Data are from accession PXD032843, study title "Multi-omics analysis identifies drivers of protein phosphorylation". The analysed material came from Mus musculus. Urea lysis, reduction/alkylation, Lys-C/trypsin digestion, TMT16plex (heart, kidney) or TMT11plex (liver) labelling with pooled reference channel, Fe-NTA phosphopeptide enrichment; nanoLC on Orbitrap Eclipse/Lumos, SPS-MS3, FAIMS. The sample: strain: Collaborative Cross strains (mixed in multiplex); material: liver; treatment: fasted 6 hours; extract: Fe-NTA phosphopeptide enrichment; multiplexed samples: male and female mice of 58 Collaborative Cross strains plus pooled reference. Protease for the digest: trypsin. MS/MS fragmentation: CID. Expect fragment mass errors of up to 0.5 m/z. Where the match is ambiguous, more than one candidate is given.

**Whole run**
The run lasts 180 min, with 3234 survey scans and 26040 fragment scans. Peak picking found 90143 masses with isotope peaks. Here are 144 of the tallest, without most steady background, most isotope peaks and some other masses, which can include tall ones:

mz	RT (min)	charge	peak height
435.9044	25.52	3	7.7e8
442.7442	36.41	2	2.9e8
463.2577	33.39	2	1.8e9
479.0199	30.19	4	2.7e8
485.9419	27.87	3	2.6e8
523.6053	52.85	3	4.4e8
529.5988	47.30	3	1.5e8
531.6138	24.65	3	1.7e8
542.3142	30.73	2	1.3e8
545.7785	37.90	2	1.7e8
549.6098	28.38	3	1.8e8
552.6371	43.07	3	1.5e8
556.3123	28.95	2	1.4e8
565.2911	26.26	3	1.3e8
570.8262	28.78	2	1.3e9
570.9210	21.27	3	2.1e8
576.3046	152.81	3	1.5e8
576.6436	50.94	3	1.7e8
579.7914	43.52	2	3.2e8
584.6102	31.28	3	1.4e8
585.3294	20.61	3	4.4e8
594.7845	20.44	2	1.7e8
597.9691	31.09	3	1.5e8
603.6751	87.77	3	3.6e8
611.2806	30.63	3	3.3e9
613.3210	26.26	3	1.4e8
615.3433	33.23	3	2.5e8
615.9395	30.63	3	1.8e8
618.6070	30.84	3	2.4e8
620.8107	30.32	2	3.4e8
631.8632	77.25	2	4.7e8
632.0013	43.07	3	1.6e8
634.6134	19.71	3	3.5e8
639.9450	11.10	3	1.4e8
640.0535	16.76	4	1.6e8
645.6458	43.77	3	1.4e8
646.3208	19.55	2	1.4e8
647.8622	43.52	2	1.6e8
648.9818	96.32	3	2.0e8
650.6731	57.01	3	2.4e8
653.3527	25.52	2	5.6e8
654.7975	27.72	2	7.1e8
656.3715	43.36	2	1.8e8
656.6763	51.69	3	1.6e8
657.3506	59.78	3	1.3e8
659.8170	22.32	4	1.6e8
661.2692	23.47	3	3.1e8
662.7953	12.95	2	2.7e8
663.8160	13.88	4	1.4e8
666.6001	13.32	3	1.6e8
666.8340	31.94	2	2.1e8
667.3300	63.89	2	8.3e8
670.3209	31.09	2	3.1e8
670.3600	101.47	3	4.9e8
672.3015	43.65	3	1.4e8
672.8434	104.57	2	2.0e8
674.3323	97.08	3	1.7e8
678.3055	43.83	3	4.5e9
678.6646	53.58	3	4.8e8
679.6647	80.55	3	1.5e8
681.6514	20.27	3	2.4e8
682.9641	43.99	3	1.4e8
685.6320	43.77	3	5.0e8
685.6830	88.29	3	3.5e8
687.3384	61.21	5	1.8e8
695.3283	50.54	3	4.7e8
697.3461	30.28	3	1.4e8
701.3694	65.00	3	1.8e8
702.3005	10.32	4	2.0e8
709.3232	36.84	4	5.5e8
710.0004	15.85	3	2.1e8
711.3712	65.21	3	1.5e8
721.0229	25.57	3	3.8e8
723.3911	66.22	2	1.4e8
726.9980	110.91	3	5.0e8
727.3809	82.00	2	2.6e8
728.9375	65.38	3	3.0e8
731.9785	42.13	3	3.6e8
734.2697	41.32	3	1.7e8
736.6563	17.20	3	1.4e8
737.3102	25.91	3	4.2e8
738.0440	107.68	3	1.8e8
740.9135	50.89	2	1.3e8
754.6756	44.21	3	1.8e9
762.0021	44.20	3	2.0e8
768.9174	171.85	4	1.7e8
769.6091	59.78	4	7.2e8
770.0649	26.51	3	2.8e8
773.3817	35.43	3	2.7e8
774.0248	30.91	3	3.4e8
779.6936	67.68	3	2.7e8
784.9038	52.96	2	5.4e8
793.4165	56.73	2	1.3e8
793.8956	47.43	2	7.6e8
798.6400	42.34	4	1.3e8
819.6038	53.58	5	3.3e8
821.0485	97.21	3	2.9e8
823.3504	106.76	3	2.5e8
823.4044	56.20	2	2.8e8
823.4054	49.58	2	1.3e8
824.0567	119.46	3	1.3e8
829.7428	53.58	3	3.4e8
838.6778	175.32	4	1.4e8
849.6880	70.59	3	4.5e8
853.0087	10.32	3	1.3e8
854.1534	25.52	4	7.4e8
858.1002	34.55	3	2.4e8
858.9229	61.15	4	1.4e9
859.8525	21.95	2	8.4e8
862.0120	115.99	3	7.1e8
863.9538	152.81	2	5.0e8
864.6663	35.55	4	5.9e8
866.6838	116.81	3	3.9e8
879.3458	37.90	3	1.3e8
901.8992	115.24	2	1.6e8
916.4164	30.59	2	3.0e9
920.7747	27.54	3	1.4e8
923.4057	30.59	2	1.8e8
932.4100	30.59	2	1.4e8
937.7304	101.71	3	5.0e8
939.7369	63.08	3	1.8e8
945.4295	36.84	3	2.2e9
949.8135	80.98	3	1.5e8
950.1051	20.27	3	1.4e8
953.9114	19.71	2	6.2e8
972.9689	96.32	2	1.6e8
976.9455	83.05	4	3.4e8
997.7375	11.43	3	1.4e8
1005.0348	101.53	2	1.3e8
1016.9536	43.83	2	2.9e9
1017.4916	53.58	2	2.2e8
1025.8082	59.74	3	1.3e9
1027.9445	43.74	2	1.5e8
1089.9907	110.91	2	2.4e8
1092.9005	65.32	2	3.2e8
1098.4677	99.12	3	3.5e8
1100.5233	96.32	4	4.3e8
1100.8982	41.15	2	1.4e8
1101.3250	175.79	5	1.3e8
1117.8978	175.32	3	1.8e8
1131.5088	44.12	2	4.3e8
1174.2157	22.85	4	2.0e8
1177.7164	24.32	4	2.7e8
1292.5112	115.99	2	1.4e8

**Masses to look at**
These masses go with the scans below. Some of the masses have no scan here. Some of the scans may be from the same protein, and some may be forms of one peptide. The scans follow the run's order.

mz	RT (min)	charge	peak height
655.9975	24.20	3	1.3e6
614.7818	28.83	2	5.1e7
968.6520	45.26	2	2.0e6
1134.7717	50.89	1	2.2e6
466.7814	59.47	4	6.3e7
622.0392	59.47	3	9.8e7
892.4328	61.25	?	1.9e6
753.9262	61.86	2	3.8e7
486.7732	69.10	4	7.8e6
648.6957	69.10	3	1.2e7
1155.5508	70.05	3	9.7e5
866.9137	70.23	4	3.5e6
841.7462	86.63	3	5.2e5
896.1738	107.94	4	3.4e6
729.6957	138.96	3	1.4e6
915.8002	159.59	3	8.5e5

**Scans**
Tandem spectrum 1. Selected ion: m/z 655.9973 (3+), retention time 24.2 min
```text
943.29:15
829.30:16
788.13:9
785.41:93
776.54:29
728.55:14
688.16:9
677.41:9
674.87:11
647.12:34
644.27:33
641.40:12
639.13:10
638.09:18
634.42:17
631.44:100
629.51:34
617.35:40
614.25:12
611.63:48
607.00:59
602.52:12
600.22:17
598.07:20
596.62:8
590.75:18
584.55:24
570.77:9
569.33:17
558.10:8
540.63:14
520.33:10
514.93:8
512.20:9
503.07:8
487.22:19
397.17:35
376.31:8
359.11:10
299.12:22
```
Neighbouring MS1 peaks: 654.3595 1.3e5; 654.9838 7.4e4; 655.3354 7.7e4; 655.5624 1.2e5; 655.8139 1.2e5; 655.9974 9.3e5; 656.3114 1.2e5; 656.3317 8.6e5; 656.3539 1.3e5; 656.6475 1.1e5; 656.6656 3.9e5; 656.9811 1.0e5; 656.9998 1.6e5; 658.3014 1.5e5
Hits:
* (tmt)-S(ph)PPPPTHNTQLGAPSR | 0.95
Source protein: Myocyte-specific enhancer factor 2D (Mef2d, Q63943)
Annotated peaks: {"359.11": "y3", "397.17": "b1", "487.22": "y5", "512.20": "b7^2+", "520.33": "b8-H3PO4^2+", "540.63": "y10^2+", "569.33": "b8^2+", "570.77": "b9-H3PO4^2+", "600.22": "y6", "674.87": "b10-H2O^2+", "688.16": "b4 or y13^2+", "728.55": "y7 or y14-NH3^2+", "785.41": "b5 or y15^2+", "829.30": "y8", "943.29": "y9"}

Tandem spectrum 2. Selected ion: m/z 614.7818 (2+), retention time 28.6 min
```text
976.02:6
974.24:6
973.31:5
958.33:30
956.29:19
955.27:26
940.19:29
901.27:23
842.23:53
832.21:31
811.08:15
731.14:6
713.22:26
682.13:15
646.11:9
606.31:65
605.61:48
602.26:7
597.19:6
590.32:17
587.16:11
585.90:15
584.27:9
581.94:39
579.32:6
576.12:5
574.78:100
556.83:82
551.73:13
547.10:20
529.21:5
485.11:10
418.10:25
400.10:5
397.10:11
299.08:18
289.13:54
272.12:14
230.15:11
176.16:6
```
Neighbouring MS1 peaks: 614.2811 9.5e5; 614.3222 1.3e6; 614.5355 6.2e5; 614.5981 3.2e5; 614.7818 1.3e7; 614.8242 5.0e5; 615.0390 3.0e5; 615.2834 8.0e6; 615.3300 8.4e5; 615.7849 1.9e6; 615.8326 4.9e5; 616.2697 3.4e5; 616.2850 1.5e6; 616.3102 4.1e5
Hits:
* (tmt)-S(ph)WVEENR | 0.99
Source protein: 3-hydroxyanthranilate 3,4-dioxygenase (Haao, Q78JT3)
Annotated peaks: {"272.12": "y2-NH3", "289.13": "y2", "397.10": "b1", "400.10": "y3-H2O", "418.10": "y3", "485.11": "b2-H3PO4", "529.21": "y4-H2O", "547.10": "y4", "584.27": "b3-H3PO4", "605.61": "precursor-H2O^2+", "646.11": "y5", "682.13": "b3", "713.22": "b4-H3PO4", "811.08": "b4", "832.21": "y6", "842.23": "b5-H3PO4", "940.19": "b5"}

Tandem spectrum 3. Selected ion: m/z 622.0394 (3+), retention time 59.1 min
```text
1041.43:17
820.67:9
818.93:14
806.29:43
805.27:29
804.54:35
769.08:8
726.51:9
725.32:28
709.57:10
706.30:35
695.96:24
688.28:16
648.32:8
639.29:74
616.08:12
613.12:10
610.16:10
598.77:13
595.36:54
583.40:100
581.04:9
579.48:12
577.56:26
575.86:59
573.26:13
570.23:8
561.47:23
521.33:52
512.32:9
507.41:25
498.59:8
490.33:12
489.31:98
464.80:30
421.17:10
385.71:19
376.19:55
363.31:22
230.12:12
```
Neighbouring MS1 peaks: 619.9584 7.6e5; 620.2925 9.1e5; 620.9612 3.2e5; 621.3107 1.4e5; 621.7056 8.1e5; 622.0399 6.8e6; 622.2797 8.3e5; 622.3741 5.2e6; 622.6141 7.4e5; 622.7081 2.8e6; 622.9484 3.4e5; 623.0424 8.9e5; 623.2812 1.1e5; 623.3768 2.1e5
Hits:
* (tmt)-K(tmt)NS(ph)ASLHVLK(tmt) | 0.95
Source protein: Solute carrier organic anion transporter family member 1B2 (Slco1b2, Q9JJL3)
Annotated peaks: {"363.31": "y4^2+", "376.19": "y1", "385.71": "b3-H3PO4^2+", "464.80": "b5-H3PO4^2+", "489.31": "y2", "490.33": "y2 M+1", "498.59": "y7^2+", "521.33": "b6-H3PO4^2+", "561.47": "b6-H2O^2+", "573.26": "y8-H2O^2+", "616.08": "precursor-H2O^3+", "688.28": "b8^2+", "695.96": "b9-H3PO4^2+", "725.32": "y4", "726.51": "y4 M+1"}

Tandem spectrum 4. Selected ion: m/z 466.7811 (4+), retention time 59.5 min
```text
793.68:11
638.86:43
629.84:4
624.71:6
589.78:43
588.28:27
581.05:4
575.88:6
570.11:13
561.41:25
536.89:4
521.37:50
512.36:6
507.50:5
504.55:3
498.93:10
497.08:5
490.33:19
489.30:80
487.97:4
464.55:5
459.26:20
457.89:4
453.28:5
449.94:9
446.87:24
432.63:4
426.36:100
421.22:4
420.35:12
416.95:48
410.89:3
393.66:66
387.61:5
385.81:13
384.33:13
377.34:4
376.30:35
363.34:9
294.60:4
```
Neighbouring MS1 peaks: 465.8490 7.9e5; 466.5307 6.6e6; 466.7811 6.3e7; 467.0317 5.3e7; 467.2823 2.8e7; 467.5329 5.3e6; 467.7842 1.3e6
The same neutral mass as scan 3, at another charge and at about the same time. Recurring here: that scan's y1, y2, y4^2+ and y7^2+.
Hits:
* (tmt)-K(tmt)NS(ph)ASLHVLK(tmt) | 0.95
Source protein: Solute carrier organic anion transporter family member 1B2 (Slco1b2, Q9JJL3)
Annotated peaks: {"363.34": "y4^2+", "376.30": "y1", "377.34": "y1 M+1", "385.81": "b3-H3PO4^2+", "393.66": "b7-H3PO4^3+", "426.36": "b7^3+", "459.26": "b8^3+", "489.30": "y2", "490.33": "y2 M+1", "498.93": "y7^2+", "521.37": "b6-H3PO4^2+", "561.41": "b6-H2O^2+", "570.11": "b6^2+", "588.28": "y3", "589.78": "b7-H3PO4^2+", "638.86": "b7^2+"}

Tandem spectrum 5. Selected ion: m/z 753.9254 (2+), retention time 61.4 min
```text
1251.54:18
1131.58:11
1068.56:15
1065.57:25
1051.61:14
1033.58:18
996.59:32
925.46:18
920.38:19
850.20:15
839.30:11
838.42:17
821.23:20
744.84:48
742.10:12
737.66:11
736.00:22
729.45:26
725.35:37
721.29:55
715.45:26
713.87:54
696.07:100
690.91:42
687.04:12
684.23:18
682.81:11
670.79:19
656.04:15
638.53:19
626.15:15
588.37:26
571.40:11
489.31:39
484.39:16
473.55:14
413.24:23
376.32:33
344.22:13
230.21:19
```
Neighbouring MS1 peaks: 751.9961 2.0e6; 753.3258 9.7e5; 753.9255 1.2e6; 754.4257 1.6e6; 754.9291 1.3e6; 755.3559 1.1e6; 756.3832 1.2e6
Compared with scan 4, this peptide measures about 357.26 Da lighter. Shared peaks include that scan's y1, y2 and y3.
Hits:
* (tmt)-NS(ph)ASLHVLK(tmt) | 0.98
Source protein: Solute carrier organic anion transporter family member 1B2 (Slco1b2, Q9JJL3)
Annotated peaks: {"344.22": "b1", "376.32": "y1", "413.24": "b2-H3PO4", "484.39": "b3-H3PO4", "489.31": "y2", "571.40": "b4-H3PO4 or y3-NH3", "588.37": "y3", "684.23": "b5-H3PO4", "725.35": "y4", "744.84": "precursor-H2O^2+", "821.23": "b6-H3PO4", "838.42": "y5", "839.30": "y5 M+1", "920.38": "b7-H3PO4", "925.46": "y6", "996.59": "y7", "1033.58": "b8-H3PO4", "1065.57": "y8-H3PO4", "1131.58": "b8"}

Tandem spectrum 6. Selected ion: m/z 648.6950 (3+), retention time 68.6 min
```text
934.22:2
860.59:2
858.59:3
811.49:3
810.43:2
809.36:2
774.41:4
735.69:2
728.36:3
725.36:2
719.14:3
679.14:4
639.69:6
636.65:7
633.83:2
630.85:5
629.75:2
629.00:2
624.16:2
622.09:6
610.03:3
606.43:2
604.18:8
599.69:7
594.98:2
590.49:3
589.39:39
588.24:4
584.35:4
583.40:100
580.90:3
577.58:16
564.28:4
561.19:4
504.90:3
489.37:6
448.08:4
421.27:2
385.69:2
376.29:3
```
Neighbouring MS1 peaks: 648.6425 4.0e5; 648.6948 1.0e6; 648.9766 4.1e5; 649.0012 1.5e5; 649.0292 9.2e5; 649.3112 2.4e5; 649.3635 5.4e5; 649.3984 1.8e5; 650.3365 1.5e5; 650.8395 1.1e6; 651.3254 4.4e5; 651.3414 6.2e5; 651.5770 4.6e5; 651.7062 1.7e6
Against scan 3, this peptide measures about 79.97 Da heavier. The peaks in common include scan 3's y1, y2 and y4. Shifted by that mass, divided by the ion's charge: scan 3's b8^2+ to 728.36.
Hits:
* (tmt)-K(tmt)NS(ph)AS(ph)LHVLK(tmt) | 0.90
Source protein: Solute carrier organic anion transporter family member 1B2 (Slco1b2, Q9JJL3)
Annotated peaks: {"376.29": "y1", "421.27": "b4-H3PO4^2+", "489.37": "y2", "504.90": "b5-H3PO4^2+", "725.36": "y4", "728.36": "b8^2+"}

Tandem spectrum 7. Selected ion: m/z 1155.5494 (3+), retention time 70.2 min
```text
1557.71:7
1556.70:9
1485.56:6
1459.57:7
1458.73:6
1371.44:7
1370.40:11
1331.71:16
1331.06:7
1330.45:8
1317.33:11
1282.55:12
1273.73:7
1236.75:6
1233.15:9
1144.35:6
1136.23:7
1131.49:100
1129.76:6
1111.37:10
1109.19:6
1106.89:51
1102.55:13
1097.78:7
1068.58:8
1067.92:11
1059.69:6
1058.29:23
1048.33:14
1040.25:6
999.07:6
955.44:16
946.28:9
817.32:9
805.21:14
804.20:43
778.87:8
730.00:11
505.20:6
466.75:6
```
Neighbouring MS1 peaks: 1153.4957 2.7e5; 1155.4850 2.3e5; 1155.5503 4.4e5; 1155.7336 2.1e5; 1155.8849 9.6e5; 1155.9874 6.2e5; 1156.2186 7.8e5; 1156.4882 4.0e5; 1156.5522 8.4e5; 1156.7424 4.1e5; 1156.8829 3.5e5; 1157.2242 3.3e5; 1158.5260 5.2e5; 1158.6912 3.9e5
Hits:
* (tmt)-K(tmt)FT(ph)DEGNPEPVNNNGYSC(cam)VPSDEK(tmt) | 0.90
Source protein: Solute carrier organic anion transporter family member 1B2 (Slco1b2, Q9JJL3)
Annotated peaks: {"466.75": "b4-H3PO4^2+", "505.20": "y2", "730.00": "b9-H3PO4^2+", "778.87": "b9^2+", "804.20": "y5", "805.21": "y5 M+1", "817.32": "b3-H3PO4", "946.28": "y15-NH3^2+ or y15-H2O^2+", "955.44": "y15^2+", "999.07": "b14-H3PO4^2+", "1048.33": "b14^2+", "1109.19": "b16-H3PO4^2+", "1131.49": "a5", "1144.35": "y19-H2O^2+", "1282.55": "b19-H3PO4^2+", "1317.33": "y22-H3PO4^2+", "1330.45": "b7", "1370.40": "y10", "1371.44": "y10 M+1", "1458.73": "b9-H3PO4", "1459.57": "b9-H3PO4 M+1", "1556.70": "b9", "1557.71": "b9 M+1"}

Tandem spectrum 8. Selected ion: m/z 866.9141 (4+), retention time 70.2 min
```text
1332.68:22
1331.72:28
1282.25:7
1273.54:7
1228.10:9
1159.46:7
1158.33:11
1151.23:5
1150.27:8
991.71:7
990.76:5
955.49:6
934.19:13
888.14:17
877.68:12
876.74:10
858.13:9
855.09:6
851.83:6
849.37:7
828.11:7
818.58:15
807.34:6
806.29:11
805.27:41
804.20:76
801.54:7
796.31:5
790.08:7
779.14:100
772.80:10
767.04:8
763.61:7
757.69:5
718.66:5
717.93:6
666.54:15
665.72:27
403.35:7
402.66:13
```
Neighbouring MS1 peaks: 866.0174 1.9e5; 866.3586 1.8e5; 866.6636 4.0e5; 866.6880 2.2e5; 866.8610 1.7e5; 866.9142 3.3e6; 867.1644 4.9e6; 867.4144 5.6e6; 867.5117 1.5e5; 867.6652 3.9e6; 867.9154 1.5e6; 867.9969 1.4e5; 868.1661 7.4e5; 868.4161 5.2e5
Hits:
* (tmt)-K(tmt)FT(ph)DEGNPEPVNNNGYSC(cam)VPSDEK(tmt) | 0.90
Source protein: Solute carrier organic anion transporter family member 1B2 (Slco1b2, Q9JJL3)
Annotated peaks: {"402.66": "y5^2+", "665.72": "b7^2+ or b8-H3PO4^2+", "779.14": "b9^2+", "804.20": "y5", "805.27": "y5 M+1", "828.11": "b11-H3PO4^2+", "876.74": "b11^2+", "934.19": "b12^2+", "990.76": "b13^2+", "1150.27": "y8", "1151.23": "y8 M+1", "1158.33": "b16^2+", "1282.25": "b19-H3PO4^2+"}

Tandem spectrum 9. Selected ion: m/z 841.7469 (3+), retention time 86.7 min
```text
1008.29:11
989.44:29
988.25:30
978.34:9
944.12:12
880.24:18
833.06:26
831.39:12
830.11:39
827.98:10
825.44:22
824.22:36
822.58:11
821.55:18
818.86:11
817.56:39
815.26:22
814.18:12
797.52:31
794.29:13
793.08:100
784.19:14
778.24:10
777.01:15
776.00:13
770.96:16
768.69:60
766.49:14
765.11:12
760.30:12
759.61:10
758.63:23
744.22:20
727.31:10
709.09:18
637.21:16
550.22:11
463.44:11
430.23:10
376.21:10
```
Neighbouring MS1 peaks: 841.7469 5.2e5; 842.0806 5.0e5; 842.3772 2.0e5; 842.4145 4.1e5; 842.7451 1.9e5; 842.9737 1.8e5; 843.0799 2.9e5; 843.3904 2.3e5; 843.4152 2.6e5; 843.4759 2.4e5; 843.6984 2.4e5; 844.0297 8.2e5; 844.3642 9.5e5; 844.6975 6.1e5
Hits:
* (tmt)-MS(ph)PHLLPESDVNEQSSSK(tmt) | 0.95
Source protein: Processing of 1, ribonuclease P/MRP family, (S. cerevisiae) (Pop1, Q8K205)
Annotated peaks: {"376.21": "y1", "550.22": "y3", "637.21": "y4", "709.09": "b10^2+ or b11-H3PO4^2+", "744.22": "b4-H2O", "765.11": "y5", "766.49": "b12-H3PO4^2+", "768.69": "y12^2+", "815.26": "b12^2+", "880.24": "b13^2+", "944.12": "b14^2+", "978.34": "b15-H2O^2+", "988.25": "b6", "1008.29": "y7"}

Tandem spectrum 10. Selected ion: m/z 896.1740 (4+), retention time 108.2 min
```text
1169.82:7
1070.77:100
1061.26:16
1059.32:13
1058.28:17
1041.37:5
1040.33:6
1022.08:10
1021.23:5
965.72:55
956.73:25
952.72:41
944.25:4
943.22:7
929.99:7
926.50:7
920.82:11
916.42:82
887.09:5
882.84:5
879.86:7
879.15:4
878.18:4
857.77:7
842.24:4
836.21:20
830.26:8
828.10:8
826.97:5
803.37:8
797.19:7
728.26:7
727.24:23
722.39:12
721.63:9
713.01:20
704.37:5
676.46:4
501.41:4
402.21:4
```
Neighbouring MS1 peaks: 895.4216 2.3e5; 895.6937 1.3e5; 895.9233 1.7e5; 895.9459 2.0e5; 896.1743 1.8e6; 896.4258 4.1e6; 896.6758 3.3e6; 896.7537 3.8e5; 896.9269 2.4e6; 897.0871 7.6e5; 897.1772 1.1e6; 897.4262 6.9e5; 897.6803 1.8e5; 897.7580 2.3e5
Hits:
* (tmt)-LDGETAS(ph)DSESRAETAPLPTSVDDTPEVLNR | 0.30
* (tmt)-LDGETASDS(ph)ESRAETAPLPTSVDDTPEVLNR | 0.20
* (tmt)-LDGETASDSES(ph)RAETAPLPTSVDDTPEVLNR | 0.20
* (tmt)-LDGET(ph)ASDSESRAETAPLPTSVDDTPEVLNR | 0.15
Source protein: Phosphatidate cytidylyltransferase 2 (Cds2, Q99L43)
Annotated peaks for the leading candidate: {"402.21": "y3", "721.63": "y13^2+ or y20-H2O^3+", "727.24": "y6", "728.26": "y6 M+1", "826.97": "y15^2+", "828.10": "y7", "830.26": "b14-H3PO4^2+", "916.42": "b16-H3PO4^2+", "920.82": "b15-H2O^2+", "929.99": "b15^2+", "943.22": "y8", "944.25": "y8 M+1", "956.73": "b16-NH3^2+ or b16-H2O^2+", "965.72": "b16^2+", "1021.23": "b18-H3PO4^2+", "1040.33": "y9-H2O", "1058.28": "y9", "1059.32": "y9 M+1", "1061.26": "b18-H2O^2+", "1070.77": "b18^2+"}

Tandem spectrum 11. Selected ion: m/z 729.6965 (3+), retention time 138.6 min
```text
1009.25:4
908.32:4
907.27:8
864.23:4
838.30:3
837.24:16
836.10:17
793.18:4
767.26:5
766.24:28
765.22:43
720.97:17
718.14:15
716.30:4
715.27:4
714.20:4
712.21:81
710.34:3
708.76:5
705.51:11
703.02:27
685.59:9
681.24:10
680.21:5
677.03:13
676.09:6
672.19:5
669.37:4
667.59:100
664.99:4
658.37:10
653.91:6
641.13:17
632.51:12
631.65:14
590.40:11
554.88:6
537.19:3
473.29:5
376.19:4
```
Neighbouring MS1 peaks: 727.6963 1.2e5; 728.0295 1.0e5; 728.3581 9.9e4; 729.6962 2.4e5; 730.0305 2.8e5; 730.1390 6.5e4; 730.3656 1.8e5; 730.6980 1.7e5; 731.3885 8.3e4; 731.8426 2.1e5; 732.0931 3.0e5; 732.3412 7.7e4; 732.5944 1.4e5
Hits:
* (tmt)-S(ph)AVLLADEATAAPMFTNR | 0.90
Source protein: A-kinase anchor protein 13 (Akap13, E9Q394)
Annotated peaks: {"537.19": "y4", "590.40": "b9^2+", "631.65": "b10-H2O^2+", "641.13": "b10^2+", "667.59": "b11-H2O^2+", "680.21": "b4", "703.02": "b12-H2O^2+", "712.21": "b12^2+", "765.22": "y6", "793.18": "b5", "836.10": "y7", "864.23": "b6", "907.27": "y8", "908.32": "y8 M+1"}

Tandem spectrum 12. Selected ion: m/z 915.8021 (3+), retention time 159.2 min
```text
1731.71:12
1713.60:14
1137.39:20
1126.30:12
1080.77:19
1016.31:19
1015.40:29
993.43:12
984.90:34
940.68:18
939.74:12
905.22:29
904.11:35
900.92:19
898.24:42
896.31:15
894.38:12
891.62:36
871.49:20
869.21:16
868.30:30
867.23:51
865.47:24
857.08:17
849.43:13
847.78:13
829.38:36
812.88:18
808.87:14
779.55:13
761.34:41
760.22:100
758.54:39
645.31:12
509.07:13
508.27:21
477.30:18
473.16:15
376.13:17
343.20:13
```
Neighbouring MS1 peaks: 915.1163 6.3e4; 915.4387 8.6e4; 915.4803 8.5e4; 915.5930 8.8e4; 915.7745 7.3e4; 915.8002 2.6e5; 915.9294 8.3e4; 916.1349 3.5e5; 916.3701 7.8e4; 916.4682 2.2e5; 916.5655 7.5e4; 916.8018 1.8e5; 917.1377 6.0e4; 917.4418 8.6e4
Hits:
* (tmt)-IPS(ph)FLPNSDEFSSPSAPSVTK(tmt) | 0.80
* (tmt)-IPSFLPNSDEFSS(ph)PSAPSVTK(tmt) | 0.05
Source protein: A-kinase anchor protein 13 (Akap13, E9Q394)
Annotated peaks for the leading candidate: {"343.20": "b1", "376.13": "y1", "477.30": "y2", "508.27": "y8^2+", "645.31": "y4-H2O", "760.22": "y5", "761.34": "y5 M+1", "849.43": "b5-H2O", "865.47": "b14-H3PO4^2+", "867.23": "b5", "868.30": "b5 M+1", "891.62": "y15^2+", "939.74": "y16^2+", "984.90": "b16-H2O^2+ or b16-NH3^2+", "993.43": "b16^2+", "1015.40": "y8", "1016.31": "y8 M+1", "1137.39": "a8", "1713.60": "b13-NH3"}

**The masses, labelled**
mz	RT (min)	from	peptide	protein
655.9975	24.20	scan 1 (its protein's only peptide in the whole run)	(tmt)-S(ph)PPPPTHNTQLGAPSR	Mef2d (rests on one peptide)
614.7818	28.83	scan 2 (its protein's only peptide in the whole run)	(tmt)-S(ph)WVEENR	Haao (rests on one peptide)
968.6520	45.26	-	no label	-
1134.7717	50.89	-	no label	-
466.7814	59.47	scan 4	(tmt)-K(tmt)NS(ph)ASLHVLK(tmt)	Slco1b2
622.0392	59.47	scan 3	(tmt)-K(tmt)NS(ph)ASLHVLK(tmt)	Slco1b2
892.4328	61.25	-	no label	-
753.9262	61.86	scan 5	(tmt)-NS(ph)ASLHVLK(tmt)	Slco1b2
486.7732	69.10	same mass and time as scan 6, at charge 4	(tmt)-K(tmt)NS(ph)AS(ph)LHVLK(tmt)	Slco1b2
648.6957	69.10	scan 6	(tmt)-K(tmt)NS(ph)AS(ph)LHVLK(tmt)	Slco1b2
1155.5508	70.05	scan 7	(tmt)-K(tmt)FT(ph)DEGNPEPVNNNGYSC(cam)VPSDEK(tmt)	Slco1b2
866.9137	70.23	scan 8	(tmt)-K(tmt)FT(ph)DEGNPEPVNNNGYSC(cam)VPSDEK(tmt)	Slco1b2
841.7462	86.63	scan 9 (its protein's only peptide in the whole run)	(tmt)-MS(ph)PHLLPESDVNEQSSSK(tmt)	Pop1 (rests on one peptide)
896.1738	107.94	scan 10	(tmt)-LDGETAS(ph)DSESRAETAPLPTSVDDTPEVLNR (site uncertain)	Cds2
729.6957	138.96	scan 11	(tmt)-S(ph)AVLLADEATAAPMFTNR	Akap13
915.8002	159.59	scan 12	(tmt)-IPS(ph)FLPNSDEFSSPSAPSVTK(tmt) (site uncertain)	Akap13

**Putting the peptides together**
- Scans 3, 4, 5, 6, 7 and 8: 3 peptides of Solute carrier organic anion transporter family member 1B2 (Slco1b2, Q9JJL3). These scans cover residues 286-295 and 660-683 of its 689 residues.
- Scans 11 and 12: 2 peptides of A-kinase anchor protein 13 (Akap13, E9Q394). These scans cover residues 1839-1856 and 2661-2681 of its 2776 residues.